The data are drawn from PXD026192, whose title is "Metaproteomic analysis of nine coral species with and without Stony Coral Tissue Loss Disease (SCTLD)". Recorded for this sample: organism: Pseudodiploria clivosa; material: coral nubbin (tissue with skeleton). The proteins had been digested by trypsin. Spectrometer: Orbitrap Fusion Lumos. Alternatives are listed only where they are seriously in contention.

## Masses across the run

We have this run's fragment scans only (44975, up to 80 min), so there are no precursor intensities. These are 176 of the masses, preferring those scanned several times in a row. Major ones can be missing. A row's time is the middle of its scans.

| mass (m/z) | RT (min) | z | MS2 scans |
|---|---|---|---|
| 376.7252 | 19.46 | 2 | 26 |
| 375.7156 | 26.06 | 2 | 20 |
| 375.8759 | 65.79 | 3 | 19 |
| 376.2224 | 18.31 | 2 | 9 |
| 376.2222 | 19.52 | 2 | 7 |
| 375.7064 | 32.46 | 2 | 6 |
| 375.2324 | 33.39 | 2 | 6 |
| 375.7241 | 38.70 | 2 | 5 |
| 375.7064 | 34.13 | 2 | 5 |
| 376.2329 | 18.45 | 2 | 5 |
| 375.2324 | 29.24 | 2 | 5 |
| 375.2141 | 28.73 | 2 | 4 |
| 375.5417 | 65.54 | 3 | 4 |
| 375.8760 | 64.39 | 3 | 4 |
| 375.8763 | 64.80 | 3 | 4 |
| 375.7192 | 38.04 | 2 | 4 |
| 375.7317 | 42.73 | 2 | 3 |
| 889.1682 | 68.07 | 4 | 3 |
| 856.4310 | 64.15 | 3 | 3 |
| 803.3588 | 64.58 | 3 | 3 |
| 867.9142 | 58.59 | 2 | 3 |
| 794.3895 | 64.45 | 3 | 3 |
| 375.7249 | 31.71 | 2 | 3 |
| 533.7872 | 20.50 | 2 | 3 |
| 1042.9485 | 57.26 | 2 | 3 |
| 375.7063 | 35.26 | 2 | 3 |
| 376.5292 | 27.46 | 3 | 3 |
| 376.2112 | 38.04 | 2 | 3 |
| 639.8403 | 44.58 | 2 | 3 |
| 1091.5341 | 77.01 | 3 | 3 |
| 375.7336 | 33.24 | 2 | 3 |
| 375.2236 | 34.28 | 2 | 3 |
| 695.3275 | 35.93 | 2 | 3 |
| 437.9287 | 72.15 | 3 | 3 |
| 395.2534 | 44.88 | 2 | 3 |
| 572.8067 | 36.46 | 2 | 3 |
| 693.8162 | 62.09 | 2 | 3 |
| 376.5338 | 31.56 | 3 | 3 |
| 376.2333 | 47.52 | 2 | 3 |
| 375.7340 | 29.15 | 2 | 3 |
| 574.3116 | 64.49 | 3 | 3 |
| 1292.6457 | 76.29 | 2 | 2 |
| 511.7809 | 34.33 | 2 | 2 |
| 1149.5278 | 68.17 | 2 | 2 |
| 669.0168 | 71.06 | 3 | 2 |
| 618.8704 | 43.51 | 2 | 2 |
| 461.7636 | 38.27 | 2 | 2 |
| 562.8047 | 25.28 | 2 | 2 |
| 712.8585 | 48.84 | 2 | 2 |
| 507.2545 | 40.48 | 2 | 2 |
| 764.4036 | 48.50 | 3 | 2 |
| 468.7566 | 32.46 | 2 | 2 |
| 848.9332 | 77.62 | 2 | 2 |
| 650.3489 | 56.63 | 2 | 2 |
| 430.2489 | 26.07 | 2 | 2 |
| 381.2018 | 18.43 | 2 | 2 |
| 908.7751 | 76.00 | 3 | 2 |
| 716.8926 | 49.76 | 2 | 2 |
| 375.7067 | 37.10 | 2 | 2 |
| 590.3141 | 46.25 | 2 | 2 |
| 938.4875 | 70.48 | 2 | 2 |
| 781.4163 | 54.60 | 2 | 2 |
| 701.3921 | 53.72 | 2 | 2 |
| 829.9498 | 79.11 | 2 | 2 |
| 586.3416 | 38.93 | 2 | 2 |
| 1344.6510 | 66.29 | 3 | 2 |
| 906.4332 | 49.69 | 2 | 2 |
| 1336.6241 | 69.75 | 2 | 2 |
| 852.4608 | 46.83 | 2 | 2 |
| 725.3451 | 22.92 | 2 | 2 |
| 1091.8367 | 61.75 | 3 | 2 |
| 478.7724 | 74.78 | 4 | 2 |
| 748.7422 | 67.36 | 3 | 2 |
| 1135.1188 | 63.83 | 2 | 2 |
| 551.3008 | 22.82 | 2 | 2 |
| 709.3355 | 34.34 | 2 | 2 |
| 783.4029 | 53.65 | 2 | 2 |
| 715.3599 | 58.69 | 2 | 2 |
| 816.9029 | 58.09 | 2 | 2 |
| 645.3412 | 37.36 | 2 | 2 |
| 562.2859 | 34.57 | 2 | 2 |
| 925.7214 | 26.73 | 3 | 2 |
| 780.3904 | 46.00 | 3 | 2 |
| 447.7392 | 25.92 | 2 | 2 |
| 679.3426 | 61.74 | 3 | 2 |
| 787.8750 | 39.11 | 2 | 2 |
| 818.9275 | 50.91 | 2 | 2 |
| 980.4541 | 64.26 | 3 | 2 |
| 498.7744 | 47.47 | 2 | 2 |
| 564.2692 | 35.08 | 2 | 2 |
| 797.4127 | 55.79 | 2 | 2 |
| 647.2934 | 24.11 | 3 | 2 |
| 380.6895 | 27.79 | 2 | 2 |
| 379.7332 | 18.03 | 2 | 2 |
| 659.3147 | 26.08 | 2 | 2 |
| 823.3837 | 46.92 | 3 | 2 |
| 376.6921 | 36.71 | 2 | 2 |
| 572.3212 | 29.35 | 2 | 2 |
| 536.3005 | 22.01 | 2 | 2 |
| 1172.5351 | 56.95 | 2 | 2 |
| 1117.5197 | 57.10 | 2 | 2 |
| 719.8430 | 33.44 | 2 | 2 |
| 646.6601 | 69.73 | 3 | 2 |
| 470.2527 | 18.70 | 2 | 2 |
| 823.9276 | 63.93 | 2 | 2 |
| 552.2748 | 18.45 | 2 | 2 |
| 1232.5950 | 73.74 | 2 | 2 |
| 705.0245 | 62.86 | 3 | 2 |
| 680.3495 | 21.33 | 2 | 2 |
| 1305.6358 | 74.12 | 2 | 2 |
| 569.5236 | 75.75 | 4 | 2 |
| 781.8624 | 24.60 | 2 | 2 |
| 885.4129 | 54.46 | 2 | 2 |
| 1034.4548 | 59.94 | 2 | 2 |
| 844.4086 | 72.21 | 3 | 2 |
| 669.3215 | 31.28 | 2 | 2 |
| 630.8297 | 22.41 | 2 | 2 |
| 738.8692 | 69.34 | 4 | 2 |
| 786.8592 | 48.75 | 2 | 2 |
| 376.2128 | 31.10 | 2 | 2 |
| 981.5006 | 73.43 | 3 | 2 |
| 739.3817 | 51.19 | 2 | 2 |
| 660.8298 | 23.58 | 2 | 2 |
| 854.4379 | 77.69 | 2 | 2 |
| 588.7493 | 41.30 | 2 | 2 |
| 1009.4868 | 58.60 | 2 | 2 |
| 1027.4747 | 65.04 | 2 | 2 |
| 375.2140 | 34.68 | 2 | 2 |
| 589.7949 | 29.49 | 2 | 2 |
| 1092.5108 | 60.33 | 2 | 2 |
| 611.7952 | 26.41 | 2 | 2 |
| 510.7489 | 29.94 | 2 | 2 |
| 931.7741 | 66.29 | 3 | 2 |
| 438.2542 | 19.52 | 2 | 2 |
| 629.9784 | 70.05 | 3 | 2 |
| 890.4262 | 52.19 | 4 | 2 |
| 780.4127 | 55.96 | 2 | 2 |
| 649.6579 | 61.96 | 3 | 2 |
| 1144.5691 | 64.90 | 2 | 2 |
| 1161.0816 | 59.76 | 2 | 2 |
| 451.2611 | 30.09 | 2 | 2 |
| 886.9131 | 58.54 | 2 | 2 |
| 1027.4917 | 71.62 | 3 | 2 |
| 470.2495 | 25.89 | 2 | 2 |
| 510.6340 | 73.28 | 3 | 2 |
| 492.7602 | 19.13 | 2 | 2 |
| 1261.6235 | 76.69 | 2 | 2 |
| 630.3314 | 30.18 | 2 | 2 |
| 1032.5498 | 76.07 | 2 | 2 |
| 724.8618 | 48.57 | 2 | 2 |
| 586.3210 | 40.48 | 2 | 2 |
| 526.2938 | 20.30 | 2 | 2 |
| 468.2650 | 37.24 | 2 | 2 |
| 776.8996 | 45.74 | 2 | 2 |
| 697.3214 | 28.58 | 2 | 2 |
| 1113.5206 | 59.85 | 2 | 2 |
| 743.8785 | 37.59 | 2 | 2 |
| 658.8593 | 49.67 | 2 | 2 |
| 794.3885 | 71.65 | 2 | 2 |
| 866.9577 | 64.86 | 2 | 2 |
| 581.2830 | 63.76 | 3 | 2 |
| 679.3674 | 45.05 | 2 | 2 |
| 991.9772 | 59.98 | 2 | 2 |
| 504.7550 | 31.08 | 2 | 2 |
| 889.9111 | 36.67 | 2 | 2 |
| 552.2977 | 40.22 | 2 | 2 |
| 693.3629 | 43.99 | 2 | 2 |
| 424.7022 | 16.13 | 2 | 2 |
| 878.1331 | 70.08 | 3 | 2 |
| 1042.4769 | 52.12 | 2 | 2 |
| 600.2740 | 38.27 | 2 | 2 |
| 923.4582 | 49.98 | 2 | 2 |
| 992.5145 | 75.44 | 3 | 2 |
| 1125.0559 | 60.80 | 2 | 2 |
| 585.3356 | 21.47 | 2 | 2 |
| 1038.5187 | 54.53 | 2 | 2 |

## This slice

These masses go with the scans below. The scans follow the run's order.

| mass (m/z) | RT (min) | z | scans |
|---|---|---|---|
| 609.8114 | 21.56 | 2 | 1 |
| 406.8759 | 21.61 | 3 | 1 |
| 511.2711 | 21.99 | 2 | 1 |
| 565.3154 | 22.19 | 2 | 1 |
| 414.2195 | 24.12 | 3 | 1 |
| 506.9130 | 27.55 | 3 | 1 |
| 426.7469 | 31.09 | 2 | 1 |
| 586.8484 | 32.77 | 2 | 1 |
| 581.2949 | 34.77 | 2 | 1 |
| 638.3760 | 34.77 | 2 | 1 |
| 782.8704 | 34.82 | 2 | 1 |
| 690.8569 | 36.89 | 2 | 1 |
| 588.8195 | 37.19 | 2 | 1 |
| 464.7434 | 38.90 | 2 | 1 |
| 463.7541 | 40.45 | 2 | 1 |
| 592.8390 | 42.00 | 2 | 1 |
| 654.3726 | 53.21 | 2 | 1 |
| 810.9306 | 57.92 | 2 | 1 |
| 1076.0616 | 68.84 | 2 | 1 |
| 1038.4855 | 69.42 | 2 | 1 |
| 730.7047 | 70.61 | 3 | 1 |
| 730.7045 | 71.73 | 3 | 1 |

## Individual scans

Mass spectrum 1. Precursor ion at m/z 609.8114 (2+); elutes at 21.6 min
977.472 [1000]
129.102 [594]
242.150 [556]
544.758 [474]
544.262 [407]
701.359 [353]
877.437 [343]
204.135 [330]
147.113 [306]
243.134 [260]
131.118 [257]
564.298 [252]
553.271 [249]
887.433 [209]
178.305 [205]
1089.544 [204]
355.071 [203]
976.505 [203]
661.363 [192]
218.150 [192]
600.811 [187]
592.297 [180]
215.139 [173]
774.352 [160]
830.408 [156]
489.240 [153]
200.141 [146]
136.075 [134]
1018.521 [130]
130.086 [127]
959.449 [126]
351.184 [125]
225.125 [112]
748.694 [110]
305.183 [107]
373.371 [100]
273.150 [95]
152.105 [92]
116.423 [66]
Rank 1: IQFEHGTTTGK (99%)
Fragment matches: 129.102 [y_1-18] | 130.086 [y_1-17] | 147.113 [y_1] | 204.135 [y_2] | 225.125 [b_2-17] | 242.150 [b_2] | 305.183 [y_3] | 351.184 [y_7^2] | 489.240 [y_9^2] | 544.262 [y_10-18^2] | 544.758 [y_10-17^2] | 553.271 [y_10^2] | 564.298 [y_6] | 600.811 [parent-18^2] | 701.359 [y_7] | 830.408 [y_8] | 959.449 [y_9-18] | 977.472 [y_9]

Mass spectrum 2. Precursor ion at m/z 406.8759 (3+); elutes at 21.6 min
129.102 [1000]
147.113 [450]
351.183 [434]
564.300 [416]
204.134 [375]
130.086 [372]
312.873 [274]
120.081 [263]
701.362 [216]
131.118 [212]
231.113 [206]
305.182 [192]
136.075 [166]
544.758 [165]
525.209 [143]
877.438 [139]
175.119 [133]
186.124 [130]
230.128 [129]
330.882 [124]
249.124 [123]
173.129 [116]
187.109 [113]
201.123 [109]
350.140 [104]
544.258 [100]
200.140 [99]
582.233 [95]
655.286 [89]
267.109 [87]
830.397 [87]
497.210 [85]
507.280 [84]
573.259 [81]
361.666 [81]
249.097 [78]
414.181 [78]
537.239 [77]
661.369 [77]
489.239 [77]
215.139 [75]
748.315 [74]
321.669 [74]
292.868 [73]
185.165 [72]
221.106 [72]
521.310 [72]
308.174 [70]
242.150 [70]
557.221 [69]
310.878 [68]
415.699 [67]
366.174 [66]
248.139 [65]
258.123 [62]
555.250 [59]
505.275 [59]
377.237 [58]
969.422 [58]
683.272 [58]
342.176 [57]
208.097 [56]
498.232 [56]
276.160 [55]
Same neutral mass as scan 1, at another charge and at about the same time. Recurring here: scan 1's y_1, y_2, y_3, y_6, y_7, y_7^2, y_8 and y_9^2.
Rank 1: IQFEHGTTTGK (99%)
Fragment matches: 120.081 [Imm-F] | 129.102 [y_1-18] | 130.086 [y_1-17] | 147.113 [y_1] | 186.124 [y_2-18] | 187.109 [y_2-17] | 204.134 [y_2] | 242.150 [b_2] | 305.182 [y_3] | 342.176 [y_7-18^2] | 351.183 [y_7^2] | 414.181 [int(FEH)] | 489.239 [y_9^2] | 507.280 [y_5] | 544.258 [y_10-18^2] | 544.758 [y_10-17^2] | 564.300 [y_6] | 701.362 [y_7] | 830.397 [y_8]

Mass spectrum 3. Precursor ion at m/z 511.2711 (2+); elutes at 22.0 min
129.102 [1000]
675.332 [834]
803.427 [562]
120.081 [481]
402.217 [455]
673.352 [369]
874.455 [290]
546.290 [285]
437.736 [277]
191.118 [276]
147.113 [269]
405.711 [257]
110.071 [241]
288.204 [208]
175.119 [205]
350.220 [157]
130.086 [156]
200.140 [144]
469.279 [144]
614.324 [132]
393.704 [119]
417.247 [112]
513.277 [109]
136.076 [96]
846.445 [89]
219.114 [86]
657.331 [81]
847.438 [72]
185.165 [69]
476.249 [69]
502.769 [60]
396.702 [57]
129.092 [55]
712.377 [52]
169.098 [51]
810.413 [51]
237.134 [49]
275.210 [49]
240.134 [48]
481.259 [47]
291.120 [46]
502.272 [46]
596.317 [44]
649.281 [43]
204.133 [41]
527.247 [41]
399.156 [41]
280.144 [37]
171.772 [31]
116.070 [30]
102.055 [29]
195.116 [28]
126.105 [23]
Rank 1: FAKEEELR (99%)
Fragment matches: 102.055 [Imm-E] | 120.081 [Imm-F] | 175.119 [y_1] | 191.118 [a_2] | 200.140 [int(AK)] | 219.114 [b_2] | 288.204 [y_2] | 393.704 [y_6-17^2] | 402.217 [y_6^2] | 417.247 [y_3] | 437.736 [y_7^2] | 476.249 [b_4] | 546.290 [y_4] | 675.332 [y_5] | 803.427 [y_6]

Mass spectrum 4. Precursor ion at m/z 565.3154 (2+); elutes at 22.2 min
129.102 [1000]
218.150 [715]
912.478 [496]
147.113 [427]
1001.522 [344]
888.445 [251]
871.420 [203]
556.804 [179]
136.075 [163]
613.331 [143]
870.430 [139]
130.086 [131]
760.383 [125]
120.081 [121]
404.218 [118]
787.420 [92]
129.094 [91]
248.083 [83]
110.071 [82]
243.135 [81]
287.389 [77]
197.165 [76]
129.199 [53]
Rank 1: KLQNELADAK (99%)
Fragment matches: 129.102 [y_1-18] | 130.086 [y_1-17] | 147.113 [y_1] | 218.150 [y_2] | 243.135 [int(EL)] | 404.218 [y_4] | 556.804 [parent-17^2] | 613.331 [b_5] | 760.383 [y_7] | 870.430 [y_8-18] | 871.420 [y_8-17] | 888.445 [y_8] | 912.478 [b_8] | 1001.522 [y_9]

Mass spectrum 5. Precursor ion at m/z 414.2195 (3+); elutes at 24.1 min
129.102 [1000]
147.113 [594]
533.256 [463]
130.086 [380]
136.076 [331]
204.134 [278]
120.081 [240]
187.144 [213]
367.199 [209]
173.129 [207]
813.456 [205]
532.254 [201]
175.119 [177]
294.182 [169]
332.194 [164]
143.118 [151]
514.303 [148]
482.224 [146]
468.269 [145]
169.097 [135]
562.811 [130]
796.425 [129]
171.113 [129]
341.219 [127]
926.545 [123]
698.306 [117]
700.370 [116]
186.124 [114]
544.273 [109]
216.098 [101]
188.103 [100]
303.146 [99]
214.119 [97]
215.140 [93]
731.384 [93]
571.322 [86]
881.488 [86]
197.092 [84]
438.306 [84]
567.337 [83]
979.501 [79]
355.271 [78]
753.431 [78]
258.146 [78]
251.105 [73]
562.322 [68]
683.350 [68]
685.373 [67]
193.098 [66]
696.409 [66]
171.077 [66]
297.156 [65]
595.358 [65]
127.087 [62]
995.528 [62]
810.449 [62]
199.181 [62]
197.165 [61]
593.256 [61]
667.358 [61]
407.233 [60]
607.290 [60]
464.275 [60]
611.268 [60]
Rank 1: KLLTSSEDYGK (99%)
Fragment matches: 129.102 [y_1-18] | 130.086 [y_1-17] | 136.076 [Imm-Y] | 147.113 [y_1] | 186.124 [y_2-18] | 204.134 [y_2] | 355.271 [b_3] | 367.199 [y_3] | 438.306 [b_4-18] | 482.224 [y_4] | 593.256 [y_5-18] | 611.268 [y_5] | 698.306 [y_6]
Probably mixed in: VNTLIRPDGQK (3+), giving 214.119 [b_2] | 332.194 [y_3] | 544.273 [y_5] | 700.370 [y_6] | 813.456 [y_7] | 926.545 [y_8]

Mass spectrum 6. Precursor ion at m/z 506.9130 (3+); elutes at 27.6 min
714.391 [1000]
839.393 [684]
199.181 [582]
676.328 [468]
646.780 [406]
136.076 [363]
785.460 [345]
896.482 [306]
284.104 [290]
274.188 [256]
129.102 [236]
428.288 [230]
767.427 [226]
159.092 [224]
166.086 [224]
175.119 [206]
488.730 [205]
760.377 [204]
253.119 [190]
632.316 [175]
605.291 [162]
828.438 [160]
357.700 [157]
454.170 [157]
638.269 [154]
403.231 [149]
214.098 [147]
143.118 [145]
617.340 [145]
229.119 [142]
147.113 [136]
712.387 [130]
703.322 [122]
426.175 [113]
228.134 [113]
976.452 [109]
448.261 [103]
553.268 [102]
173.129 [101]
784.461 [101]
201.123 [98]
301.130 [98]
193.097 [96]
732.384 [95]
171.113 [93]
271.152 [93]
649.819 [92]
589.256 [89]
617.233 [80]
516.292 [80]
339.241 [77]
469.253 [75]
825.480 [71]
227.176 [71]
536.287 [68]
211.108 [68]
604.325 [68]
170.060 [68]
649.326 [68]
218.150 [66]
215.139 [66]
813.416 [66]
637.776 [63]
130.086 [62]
Rank 1: LIDSNHYASDEVR (99%)
Fragment matches: 136.076 [Imm-Y] | 175.119 [y_1] | 199.181 [a_2] | 227.176 [b_2] | 274.188 [y_2] | 403.231 [y_3] | 454.170 [int(DSNH)] | 488.730 [y_8^2] | 605.291 [y_5] | 637.776 [y_11-18^2] | 638.269 [y_11-17^2] | 646.780 [y_11^2] | 676.328 [y_6] | 703.322 [y_12^2] | 839.393 [y_7] | 976.452 [y_8]

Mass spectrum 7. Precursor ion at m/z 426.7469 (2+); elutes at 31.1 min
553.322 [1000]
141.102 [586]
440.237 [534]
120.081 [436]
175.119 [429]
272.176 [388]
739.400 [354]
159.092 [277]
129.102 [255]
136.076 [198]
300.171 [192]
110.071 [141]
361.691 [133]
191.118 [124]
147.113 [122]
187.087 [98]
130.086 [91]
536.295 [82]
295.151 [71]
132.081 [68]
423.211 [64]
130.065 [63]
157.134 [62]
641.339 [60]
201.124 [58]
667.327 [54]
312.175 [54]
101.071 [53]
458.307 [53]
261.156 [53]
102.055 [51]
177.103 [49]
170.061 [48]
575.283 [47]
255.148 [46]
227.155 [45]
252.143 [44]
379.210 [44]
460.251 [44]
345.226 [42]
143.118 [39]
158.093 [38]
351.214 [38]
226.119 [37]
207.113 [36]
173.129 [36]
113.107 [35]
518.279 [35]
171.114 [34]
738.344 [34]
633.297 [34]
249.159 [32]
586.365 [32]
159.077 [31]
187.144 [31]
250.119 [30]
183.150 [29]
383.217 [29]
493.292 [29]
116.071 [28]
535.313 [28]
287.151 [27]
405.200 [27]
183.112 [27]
Rank 1: IWLGAHR (98%)
Fragment matches: 110.071 [Imm-H] | 143.118 [int(LG-28)] | 158.093 [y_1-17] | 159.092 [Imm-W] | 171.114 [int(LG)] | 175.119 [y_1] | 272.176 [a_2] | 295.151 [y_2-17] | 300.171 [b_2] | 312.175 [y_2] | 361.691 [y_6-17^2] | 379.210 [int(LGAH)] | 383.217 [y_3] | 423.211 [y_4-17] | 440.237 [y_4] | 536.295 [y_5-17] | 553.322 [y_5] | 739.400 [y_6]

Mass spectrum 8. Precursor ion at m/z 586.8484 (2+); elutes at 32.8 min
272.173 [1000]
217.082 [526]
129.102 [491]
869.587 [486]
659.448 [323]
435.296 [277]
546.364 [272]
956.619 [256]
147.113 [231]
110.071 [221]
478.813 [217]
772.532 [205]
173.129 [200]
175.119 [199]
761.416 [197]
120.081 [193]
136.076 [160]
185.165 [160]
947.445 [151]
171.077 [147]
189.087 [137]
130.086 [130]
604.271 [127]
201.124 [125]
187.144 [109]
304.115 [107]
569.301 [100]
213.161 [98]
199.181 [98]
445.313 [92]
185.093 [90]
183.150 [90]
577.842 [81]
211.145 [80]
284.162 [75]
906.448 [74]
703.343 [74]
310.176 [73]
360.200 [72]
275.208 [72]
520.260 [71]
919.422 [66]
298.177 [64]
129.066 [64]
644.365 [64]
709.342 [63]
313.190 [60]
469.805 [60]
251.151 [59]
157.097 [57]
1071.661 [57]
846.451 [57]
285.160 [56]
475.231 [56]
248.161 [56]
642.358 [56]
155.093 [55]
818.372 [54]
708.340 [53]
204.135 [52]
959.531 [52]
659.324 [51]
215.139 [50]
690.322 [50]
Rank 1: TDSPLLTGLKK (99%)
Fragment matches: 129.102 [y_1-18] | 130.086 [y_1-17] | 147.113 [y_1] | 189.087 [a_2] | 217.082 [b_2] | 275.208 [y_2] | 298.177 [int(SPL)] | 304.115 [b_3] | 435.296 [y_8^2] | 445.313 [y_4] | 469.805 [y_9-18^2] | 478.813 [y_9^2] | 546.364 [y_5] | 577.842 [parent-18^2] | 659.448 [y_6] | 772.532 [y_7] | 869.587 [y_8] | 956.619 [y_9]

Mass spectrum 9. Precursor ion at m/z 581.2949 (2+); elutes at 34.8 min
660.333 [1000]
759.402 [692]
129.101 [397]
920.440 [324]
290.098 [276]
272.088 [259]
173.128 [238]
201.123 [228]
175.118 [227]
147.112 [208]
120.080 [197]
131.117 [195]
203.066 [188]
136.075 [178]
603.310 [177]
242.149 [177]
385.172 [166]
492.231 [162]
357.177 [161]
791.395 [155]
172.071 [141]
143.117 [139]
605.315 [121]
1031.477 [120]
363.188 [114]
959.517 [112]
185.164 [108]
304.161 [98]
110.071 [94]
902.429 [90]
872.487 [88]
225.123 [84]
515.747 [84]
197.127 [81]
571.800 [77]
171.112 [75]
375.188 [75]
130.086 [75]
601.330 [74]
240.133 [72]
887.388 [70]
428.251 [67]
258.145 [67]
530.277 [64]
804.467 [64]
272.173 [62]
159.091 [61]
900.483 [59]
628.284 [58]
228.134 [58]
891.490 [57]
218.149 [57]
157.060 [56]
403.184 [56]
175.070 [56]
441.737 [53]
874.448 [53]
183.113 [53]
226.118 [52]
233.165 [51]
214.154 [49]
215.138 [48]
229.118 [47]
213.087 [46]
Rank 1: LQEWIESEK (99%)
Fragment matches: 129.101 [y_1-18] | 130.086 [y_1-17] | 147.112 [y_1] | 159.091 [Imm-W] | 214.154 [a_2] | 225.123 [b_2-17] | 242.149 [b_2] | 258.145 [y_2-18] | 363.188 [y_3] | 492.231 [y_4] | 515.747 [y_8-18^2] | 605.315 [y_5] | 791.395 [y_6] | 902.429 [y_7-18] | 920.440 [y_7] | 1031.477 [y_8-17]

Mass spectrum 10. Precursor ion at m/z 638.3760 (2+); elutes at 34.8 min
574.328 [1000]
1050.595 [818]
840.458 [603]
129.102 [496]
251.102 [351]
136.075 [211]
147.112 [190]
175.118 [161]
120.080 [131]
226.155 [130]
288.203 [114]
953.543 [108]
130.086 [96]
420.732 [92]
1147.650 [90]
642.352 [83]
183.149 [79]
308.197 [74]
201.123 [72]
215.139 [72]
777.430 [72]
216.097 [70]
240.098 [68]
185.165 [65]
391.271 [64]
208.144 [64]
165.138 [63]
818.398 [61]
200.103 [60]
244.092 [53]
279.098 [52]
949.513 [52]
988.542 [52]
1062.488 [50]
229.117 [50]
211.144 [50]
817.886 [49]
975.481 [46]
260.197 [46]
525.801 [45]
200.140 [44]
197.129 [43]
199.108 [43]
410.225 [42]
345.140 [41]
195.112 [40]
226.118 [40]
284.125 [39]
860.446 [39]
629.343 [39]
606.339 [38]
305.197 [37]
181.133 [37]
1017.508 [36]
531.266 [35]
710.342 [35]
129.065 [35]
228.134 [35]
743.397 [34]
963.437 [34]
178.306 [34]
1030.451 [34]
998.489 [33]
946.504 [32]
Rank 1: KPPLPTPQELR (99%)
Fragment matches: 175.118 [y_1] | 183.149 [int(PL-28)] | 195.112 [int(PP)] | 199.108 [int(PT)] | 208.144 [b_2-18] | 211.144 [int(PL)] | 226.118 [int(PQ)] | 226.155 [b_2] | 288.203 [y_2] | 305.197 [b_3-18] | 308.197 [int(PPL)] | 420.732 [y_7^2] | 525.801 [y_9^2] | 574.328 [y_10^2] | 642.352 [y_5] | 743.397 [y_6] | 840.458 [y_7] | 953.543 [y_8] | 988.542 [b_9] | 1050.595 [y_9] | 1147.650 [y_10]

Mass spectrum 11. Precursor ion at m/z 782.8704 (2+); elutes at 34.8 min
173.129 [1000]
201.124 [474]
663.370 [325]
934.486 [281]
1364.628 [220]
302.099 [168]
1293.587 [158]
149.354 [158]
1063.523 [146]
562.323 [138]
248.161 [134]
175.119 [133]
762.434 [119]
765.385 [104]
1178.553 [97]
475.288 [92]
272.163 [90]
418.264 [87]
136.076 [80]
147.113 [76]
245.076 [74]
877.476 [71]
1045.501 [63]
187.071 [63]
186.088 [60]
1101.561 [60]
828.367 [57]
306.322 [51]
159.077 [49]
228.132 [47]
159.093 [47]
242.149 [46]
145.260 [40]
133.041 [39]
Rank 1: ISADDELSVEDLMK (85%)
Fragment matches: 147.113 [y_1] | 159.077 [int(SA)] | 173.129 [a_2] | 187.071 [int(AD)] | 201.124 [b_2] | 245.076 [int(DE)] | 272.163 [b_3] | 302.099 [int(ADD)] | 934.486 [y_8] | 1063.523 [y_9] | 1178.553 [y_10] | 1293.587 [y_11] | 1364.628 [y_12]

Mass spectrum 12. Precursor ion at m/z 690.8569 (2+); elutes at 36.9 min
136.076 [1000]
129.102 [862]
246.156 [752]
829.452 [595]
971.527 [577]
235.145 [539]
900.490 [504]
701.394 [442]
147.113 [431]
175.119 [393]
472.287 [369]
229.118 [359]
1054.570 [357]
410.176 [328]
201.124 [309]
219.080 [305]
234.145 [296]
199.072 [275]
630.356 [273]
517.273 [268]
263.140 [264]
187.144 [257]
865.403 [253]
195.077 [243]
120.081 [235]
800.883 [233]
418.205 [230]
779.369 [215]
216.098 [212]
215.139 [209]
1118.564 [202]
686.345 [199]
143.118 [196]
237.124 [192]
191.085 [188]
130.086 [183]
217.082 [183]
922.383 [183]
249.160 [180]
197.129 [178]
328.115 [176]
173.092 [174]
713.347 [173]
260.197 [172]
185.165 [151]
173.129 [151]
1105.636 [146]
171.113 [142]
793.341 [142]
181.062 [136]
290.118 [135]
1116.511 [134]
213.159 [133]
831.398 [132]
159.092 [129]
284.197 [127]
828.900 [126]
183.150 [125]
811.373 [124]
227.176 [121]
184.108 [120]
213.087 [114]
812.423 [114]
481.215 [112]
Rank 1: YVM[+15.9949]AAQALVGDAR (90%)
Fragment matches: 136.076 [Imm-Y] | 175.119 [y_1] | 235.145 [a_2] | 246.156 [y_2] | 263.140 [b_2] | 284.197 [int(ALV)] | 290.118 [int(M[+15.9949]AA)] | 410.176 [b_3] | 418.205 [y_4] | 481.215 [b_4] | 517.273 [y_5] | 630.356 [y_6] | 701.394 [y_7] | 812.423 [y_8-17] | 829.452 [y_8] | 900.490 [y_9] | 971.527 [y_10] | 1054.570 [y_11-64] | 1118.564 [y_11]

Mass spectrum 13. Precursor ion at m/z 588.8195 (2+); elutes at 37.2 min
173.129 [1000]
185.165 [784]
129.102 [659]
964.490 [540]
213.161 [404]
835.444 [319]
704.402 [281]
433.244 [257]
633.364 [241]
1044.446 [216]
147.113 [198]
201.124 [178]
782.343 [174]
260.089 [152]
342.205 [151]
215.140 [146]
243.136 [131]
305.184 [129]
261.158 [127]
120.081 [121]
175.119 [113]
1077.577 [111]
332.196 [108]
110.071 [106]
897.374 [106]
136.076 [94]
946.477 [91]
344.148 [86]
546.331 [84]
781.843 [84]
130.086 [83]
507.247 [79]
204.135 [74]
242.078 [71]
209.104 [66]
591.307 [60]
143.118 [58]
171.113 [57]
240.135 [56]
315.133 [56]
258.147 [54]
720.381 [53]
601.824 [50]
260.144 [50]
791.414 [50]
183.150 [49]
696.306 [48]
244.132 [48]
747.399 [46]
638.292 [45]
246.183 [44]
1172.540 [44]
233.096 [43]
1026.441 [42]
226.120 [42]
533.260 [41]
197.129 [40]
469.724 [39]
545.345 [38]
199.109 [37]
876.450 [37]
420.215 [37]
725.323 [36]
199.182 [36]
Rank 1: VLEMASITANK (99%)
Fragment matches: 129.102 [y_1-18] | 130.086 [y_1-17] | 147.113 [y_1] | 173.129 [int(SI-28)] | 185.165 [a_2] | 197.129 [int(IT-18)] | 201.124 [int(SI)] | 213.161 [b_2] | 215.140 [int(IT)] | 243.136 [int(LE)] | 244.132 [y_2-17] | 261.158 [y_2] | 332.196 [y_3] | 342.205 [b_3] | 433.244 [y_4] | 546.331 [y_5] | 633.364 [y_6] | 704.402 [y_7] | 835.444 [y_8] | 946.477 [y_9-18] | 964.490 [y_9] | 1077.577 [y_10]

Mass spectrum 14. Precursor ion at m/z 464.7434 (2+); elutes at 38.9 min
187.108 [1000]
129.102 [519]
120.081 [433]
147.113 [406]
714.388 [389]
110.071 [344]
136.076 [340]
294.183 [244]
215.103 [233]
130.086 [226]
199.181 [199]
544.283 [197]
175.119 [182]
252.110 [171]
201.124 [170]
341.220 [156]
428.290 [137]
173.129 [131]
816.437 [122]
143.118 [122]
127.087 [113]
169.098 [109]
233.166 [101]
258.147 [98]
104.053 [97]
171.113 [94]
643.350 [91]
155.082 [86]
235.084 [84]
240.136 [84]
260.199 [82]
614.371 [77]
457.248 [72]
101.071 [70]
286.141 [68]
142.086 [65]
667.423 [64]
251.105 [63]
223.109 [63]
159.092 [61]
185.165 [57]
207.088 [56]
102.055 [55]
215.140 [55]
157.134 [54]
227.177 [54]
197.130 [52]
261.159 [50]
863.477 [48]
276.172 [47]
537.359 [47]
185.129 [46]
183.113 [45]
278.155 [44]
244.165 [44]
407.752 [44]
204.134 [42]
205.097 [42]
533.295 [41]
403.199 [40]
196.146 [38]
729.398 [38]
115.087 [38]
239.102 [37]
Rank 1: DVAVSYFK (95%)
Fragment matches: 120.081 [Imm-F] | 129.102 [y_1-18] | 130.086 [y_1-17] | 136.076 [Imm-Y] | 143.118 [int(VA-28)] | 147.113 [y_1] | 171.113 [int(VA)] | 187.108 [a_2] | 215.103 [b_2] | 223.109 [int(SY-28)] | 251.105 [int(SY)] | 258.147 [a_3] | 276.172 [y_2-18] | 286.141 [b_3] | 294.183 [y_2] | 457.248 [y_3] | 544.283 [y_4] | 643.350 [y_5] | 714.388 [y_6]

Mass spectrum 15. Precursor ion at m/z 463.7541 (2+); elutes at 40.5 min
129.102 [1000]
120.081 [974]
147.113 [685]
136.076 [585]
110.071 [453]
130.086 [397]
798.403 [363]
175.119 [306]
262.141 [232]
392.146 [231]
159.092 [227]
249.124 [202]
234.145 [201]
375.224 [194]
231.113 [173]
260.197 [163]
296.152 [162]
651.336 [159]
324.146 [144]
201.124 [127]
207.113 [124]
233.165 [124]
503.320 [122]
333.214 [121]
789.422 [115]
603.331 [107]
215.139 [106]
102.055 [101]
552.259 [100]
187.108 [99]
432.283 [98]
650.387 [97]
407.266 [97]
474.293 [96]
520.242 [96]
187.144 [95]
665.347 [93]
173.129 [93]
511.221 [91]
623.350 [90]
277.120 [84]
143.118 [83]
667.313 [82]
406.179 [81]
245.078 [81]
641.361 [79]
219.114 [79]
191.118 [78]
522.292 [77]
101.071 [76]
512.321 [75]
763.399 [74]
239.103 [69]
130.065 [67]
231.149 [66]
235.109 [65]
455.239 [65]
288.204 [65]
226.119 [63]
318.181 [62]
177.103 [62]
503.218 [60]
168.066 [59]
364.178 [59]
Rank 1: KFQ[+0.9840]N[+0.9840]FIK (99%)
Fragment matches: 120.081 [Imm-F] | 129.102 [y_1-18] | 130.086 [y_1-17] | 147.113 [y_1] | 260.197 [y_2] | 392.146 [int(FQ[+0.9840]N[+0.9840])] | 407.266 [y_3] | 455.239 [parent-17^2] | 503.218 [b_4-17] | 520.242 [b_4] | 522.292 [y_4] | 651.336 [y_5] | 667.313 [b_5] | 798.403 [y_6]

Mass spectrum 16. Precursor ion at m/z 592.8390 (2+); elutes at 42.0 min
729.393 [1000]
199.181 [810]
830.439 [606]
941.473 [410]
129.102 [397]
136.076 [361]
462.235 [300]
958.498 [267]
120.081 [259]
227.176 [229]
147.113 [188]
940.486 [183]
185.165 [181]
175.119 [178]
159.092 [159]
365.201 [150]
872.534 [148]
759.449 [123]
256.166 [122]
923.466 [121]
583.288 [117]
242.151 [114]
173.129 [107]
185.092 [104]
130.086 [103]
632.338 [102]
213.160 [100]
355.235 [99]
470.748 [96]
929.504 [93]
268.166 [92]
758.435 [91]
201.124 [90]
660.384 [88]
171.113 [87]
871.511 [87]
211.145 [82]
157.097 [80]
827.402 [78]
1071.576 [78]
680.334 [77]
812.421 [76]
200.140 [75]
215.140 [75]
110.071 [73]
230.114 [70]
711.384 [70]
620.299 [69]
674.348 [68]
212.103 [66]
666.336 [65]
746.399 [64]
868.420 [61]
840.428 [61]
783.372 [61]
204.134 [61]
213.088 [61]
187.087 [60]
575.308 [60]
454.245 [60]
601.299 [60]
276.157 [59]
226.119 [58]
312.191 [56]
Rank 1: IIQTPGLWEK (99%)
Fragment matches: 129.102 [y_1-18] | 130.086 [y_1-17] | 147.113 [y_1] | 159.092 [Imm-W] | 171.113 [int(GL)] | 199.181 [a_2] | 212.103 [int(QT-18)] | 227.176 [b_2] | 230.114 [int(QT)] | 242.151 [int(IQ)] | 268.166 [int(PGL)] | 276.157 [y_2] | 355.235 [b_3] | 365.201 [y_6^2] | 454.245 [int(PGLW)] | 462.235 [y_3] | 470.748 [y_8-18^2] | 583.288 [int(PGLWE)] | 632.338 [y_5] | 711.384 [y_6-18] | 729.393 [y_6] | 812.421 [y_7-18] | 830.439 [y_7] | 940.486 [y_8-18] | 941.473 [y_8-17] | 958.498 [y_8] | 1071.576 [y_9]

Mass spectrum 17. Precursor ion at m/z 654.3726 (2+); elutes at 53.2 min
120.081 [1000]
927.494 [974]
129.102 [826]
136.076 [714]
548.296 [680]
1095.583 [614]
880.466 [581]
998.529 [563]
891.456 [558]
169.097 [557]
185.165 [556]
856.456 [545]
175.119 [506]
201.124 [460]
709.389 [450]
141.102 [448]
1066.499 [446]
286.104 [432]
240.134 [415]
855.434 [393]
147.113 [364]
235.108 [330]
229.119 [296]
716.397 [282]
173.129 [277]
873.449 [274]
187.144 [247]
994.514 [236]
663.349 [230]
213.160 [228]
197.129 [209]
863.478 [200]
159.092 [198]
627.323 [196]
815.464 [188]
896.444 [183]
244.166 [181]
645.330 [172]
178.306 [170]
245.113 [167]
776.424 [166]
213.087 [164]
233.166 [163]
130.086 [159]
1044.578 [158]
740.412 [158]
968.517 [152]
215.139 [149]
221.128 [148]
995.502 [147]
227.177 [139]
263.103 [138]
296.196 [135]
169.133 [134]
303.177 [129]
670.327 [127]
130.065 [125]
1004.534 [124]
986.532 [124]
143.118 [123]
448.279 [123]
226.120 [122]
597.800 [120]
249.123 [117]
Rank 1: VLPAAFGGFTSLK (99%)
Fragment matches: 120.081 [Imm-F] | 129.102 [y_1-18] | 130.086 [y_1-17] | 147.113 [y_1] | 185.165 [a_2] | 213.160 [b_2] | 240.134 [int(PAA)] | 448.279 [y_4] | 548.296 [y_11^2] | 709.389 [y_7] | 856.456 [y_8] | 927.494 [y_9] | 998.529 [y_10] | 1095.583 [y_11]

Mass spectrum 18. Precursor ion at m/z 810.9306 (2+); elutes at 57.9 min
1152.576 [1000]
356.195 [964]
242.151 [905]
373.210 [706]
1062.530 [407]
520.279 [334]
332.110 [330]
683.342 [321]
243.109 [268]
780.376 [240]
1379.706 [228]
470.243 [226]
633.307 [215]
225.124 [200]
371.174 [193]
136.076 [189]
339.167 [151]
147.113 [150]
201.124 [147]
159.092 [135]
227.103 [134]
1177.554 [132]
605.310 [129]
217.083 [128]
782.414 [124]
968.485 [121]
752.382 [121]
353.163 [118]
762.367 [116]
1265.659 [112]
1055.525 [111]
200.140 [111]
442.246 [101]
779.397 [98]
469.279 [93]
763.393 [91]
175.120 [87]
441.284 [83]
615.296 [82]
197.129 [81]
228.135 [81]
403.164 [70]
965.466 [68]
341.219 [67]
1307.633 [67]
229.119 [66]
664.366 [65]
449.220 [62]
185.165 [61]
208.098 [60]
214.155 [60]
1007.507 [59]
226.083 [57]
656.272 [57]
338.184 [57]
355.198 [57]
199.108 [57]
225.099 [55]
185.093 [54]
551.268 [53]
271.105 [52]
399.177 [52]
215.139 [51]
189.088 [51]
Rank 1: IQNLPSWVYFPEK (99%)
Fragment matches: 136.076 [Imm-Y] | 147.113 [y_1] | 159.092 [Imm-W] | 185.093 [int(PS)] | 199.108 [int(PE-28)] | 200.140 [int(NL-28)] | 214.155 [a_2] | 225.124 [b_2-17] | 227.103 [int(PE)] | 228.135 [int(NL)] | 242.151 [b_2] | 243.109 [int(QN)] | 338.184 [b_3-18] | 339.167 [b_3-17] | 353.163 [int(PSW-18)] | 355.198 [y_3-18] | 356.195 [b_3] | 371.174 [int(PSW)] | 373.210 [y_3] | 441.284 [a_4] | 449.220 [int(WVY)] | 469.279 [b_4] | 470.243 [int(PSWV)] | 520.279 [y_4] | 633.307 [int(PSWVY)] | 683.342 [y_5] | 780.376 [int(PSWVYF)] | 782.414 [y_6] | 968.485 [y_7] | 1055.525 [y_8] | 1152.576 [y_9] | 1265.659 [y_10] | 1379.706 [y_11]

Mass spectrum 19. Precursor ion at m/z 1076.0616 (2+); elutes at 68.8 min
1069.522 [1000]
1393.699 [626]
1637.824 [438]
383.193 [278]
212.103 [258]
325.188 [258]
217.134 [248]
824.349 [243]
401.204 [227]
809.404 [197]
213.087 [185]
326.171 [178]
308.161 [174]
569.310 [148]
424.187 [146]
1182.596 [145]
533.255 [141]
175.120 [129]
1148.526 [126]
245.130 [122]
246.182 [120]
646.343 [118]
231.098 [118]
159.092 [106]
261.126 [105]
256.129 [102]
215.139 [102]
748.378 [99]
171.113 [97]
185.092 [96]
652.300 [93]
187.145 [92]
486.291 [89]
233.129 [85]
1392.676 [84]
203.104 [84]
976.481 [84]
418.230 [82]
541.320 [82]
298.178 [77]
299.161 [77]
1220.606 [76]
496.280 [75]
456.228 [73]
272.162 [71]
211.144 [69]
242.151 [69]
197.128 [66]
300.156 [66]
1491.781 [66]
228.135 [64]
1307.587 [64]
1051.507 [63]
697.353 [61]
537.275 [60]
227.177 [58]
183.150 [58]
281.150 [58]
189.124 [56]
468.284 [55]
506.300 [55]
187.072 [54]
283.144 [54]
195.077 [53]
Rank 1: ETLGLPFPNLPYYIDGN[+0.9840]VK (98%)
Fragment matches: 171.113 [int(LG)] | 183.150 [int(LP-28)] | 187.145 [int(TL-28)] | 197.128 [int(TL-18)] | 203.104 [a_2] | 211.144 [int(LP)] | 212.103 [int(PN)] | 213.087 [b_2-18] | 215.139 [int(TL)] | 217.134 [int(PF-28)] | 228.135 [int(NL)] | 231.098 [b_2] | 233.129 [int(PY-28)] | 245.130 [int(PF)] | 246.182 [y_2] | 261.126 [int(PY)] | 272.162 [int(TLG)] | 325.188 [int(PNL)] | 326.171 [b_3-18] | 383.193 [b_4-18] | 401.204 [b_4] | 418.230 [y_4] | 424.187 [int(PYY)] | 456.228 [int(PFPN)] | 496.280 [b_5-18] | 533.255 [y_5] | 537.275 [int(LPYY)] | 569.310 [int(PFPNL)] | 646.343 [y_6] | 652.300 [int(PYYID)] | 697.353 [y_12^2] | 809.404 [y_7] | 1051.507 [y_9-18] | 1069.522 [y_9] | 1182.596 [y_10] | 1393.699 [y_12] | 1637.824 [y_14]

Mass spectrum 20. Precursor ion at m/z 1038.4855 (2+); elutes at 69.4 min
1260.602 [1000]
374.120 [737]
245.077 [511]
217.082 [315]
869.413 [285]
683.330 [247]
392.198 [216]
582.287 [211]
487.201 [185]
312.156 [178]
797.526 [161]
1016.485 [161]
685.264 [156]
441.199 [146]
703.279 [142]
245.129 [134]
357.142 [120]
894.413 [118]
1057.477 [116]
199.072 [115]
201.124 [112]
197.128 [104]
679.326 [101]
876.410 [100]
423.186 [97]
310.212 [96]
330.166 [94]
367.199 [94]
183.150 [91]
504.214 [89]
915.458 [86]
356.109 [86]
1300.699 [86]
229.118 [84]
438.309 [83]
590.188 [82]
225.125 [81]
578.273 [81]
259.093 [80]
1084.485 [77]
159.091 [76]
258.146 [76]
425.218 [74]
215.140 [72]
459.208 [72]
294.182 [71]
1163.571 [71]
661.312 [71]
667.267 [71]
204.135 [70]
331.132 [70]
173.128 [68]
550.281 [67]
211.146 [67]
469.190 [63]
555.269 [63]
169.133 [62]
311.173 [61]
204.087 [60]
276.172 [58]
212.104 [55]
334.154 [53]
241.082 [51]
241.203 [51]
Rank 1: N[+0.9840]EEIDTIPFFWTSQYGK (98%)
Fragment matches: 159.091 [Imm-W] | 183.150 [int(IP-28)] | 197.128 [int(TI-18)] | 201.124 [int(ID-28)] | 204.135 [y_2] | 211.146 [int(IP)] | 215.140 [int(TI)] | 217.082 [a_2] | 229.118 [int(ID)] | 241.082 [int(EE-18)] | 245.077 [b_2] | 245.129 [int(PF)] | 259.093 [int(EE)] | 312.156 [int(IDT-18)] | 330.166 [int(IDT)] | 334.154 [int(FW)] | 356.109 [b_3-18] | 367.199 [y_3] | 374.120 [b_3] | 392.198 [int(PFF)] | 459.208 [a_4] | 469.190 [b_4-18] | 487.201 [b_4] | 578.273 [int(PFFW)] | 582.287 [y_5] | 679.326 [int(PFFWT)] | 683.330 [y_6] | 685.264 [b_6-18] | 703.279 [b_6] | 869.413 [y_7] | 1016.485 [y_8] | 1163.571 [y_9] | 1260.602 [y_10]

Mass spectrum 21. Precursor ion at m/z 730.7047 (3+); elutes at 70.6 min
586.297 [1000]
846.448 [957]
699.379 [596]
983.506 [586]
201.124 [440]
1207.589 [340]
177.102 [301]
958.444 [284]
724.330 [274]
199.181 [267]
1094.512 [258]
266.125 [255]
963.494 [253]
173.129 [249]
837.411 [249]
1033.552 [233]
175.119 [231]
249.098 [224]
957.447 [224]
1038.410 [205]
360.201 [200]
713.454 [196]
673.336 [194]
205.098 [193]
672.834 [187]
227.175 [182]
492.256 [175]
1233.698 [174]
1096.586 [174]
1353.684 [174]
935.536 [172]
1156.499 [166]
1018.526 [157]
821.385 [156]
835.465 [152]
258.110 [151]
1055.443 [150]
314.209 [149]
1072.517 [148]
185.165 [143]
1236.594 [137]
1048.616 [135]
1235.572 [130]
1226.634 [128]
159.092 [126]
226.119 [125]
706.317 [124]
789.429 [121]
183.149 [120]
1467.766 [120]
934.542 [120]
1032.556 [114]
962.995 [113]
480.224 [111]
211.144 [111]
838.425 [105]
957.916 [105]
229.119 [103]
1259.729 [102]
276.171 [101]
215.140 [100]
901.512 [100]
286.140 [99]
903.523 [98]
Rank 1: HQQ[+0.9840]ETVIQELHFLPEQGR (95%)
Fragment matches: 173.129 [int(TV-28)] | 175.119 [y_1] | 183.149 [int(LP-28)] | 201.124 [int(TV)] | 211.144 [int(LP)] | 249.098 [b_2-17] | 258.110 [int(QQ[+0.9840])] | 266.125 [b_2] | 314.209 [int(TVI)] | 360.201 [y_3] | 492.256 [y_8^2] | 586.297 [y_5] | 672.834 [b_11^2] | 673.336 [b_11^2+i] | 699.379 [y_6] | 706.317 [b_6-18] | 724.330 [b_6] | 837.411 [b_7] | 846.448 [y_7] | 962.995 [y_16^2] | 963.494 [y_16^2+i] | 983.506 [y_8] | 1094.512 [b_9] | 1096.586 [y_9] | 1207.589 [b_10] | 1353.684 [y_11]

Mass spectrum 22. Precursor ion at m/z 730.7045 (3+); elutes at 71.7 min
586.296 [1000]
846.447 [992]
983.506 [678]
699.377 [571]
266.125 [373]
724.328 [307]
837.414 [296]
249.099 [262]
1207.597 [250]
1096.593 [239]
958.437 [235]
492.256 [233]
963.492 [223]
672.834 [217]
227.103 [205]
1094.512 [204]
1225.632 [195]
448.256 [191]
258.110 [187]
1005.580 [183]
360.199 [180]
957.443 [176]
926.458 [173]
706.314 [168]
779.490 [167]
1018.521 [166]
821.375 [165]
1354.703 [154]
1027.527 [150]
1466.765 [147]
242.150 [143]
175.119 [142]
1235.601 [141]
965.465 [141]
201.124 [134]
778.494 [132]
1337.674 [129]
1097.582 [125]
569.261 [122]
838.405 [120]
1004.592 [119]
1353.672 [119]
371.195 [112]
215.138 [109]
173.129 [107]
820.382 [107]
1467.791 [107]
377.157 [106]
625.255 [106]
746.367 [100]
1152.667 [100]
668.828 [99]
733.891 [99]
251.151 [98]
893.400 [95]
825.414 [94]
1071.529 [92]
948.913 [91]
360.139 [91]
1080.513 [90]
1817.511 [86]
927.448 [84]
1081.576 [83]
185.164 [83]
The same precursor as scan 21. Recurring here: scan 21's y_1, y_3, y_5, y_6, y_7, y_8, y_8^2 and y_9.
Rank 1: HQQ[+0.9840]ETVIQELHFLPEQGR (95%)
Fragment matches: 173.129 [int(TV-28)] | 175.119 [y_1] | 201.124 [int(TV)] | 227.103 [int(PE)] | 242.150 [int(IQ)] | 249.099 [b_2-17] | 251.151 [int(LH)] | 258.110 [int(QQ[+0.9840])] | 266.125 [b_2] | 360.139 [int(Q[+0.9840]ET)] | 360.199 [y_3] | 371.195 [int(IQE)] | 377.157 [b_3-18] | 492.256 [y_8^2] | 569.261 [y_5-17] | 586.296 [y_5] | 625.255 [b_5] | 668.828 [y_11-17^2] | 672.834 [b_11^2] | 699.377 [y_6] | 706.314 [b_6-18] | 724.328 [b_6] | 733.891 [y_12^2] | 746.367 [b_12^2] | 820.382 [b_7-17] | 837.414 [b_7] | 846.447 [y_7] | 965.465 [b_8] | 983.506 [y_8] | 1094.512 [b_9] | 1096.593 [y_9] | 1207.597 [b_10] | 1225.632 [y_10] | 1466.765 [y_12]

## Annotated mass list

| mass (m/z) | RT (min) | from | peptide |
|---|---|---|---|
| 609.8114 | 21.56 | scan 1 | IQFEHGTTTGK |
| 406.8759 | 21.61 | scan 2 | IQFEHGTTTGK |
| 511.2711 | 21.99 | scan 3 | FAKEEELR |
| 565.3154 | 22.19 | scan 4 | KLQNELADAK |
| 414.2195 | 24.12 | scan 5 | KLLTSSEDYGK |
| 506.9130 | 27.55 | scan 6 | LIDSNHYASDEVR |
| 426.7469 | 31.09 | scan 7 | IWLGAHR |
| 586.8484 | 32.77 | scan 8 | TDSPLLTGLKK |
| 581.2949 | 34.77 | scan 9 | LQEWIESEK |
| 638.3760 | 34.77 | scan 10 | KPPLPTPQELR |
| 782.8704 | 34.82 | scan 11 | ISADDELSVEDLMK |
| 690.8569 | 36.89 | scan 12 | YVM[+15.9949]AAQALVGDAR |
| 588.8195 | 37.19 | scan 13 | VLEMASITANK |
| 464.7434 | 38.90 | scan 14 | DVAVSYFK |
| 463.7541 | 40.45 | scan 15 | KFQ[+0.9840]N[+0.9840]FIK |
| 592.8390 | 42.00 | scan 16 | IIQTPGLWEK |
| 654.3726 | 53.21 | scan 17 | VLPAAFGGFTSLK |
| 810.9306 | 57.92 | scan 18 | IQNLPSWVYFPEK |
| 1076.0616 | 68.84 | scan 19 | ETLGLPFPNLPYYIDGN[+0.9840]VK |
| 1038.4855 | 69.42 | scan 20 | N[+0.9840]EEIDTIPFFWTSQYGK |
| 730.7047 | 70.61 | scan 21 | HQQ[+0.9840]ETVIQELHFLPEQGR |
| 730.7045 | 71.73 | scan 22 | HQQ[+0.9840]ETVIQELHFLPEQGR |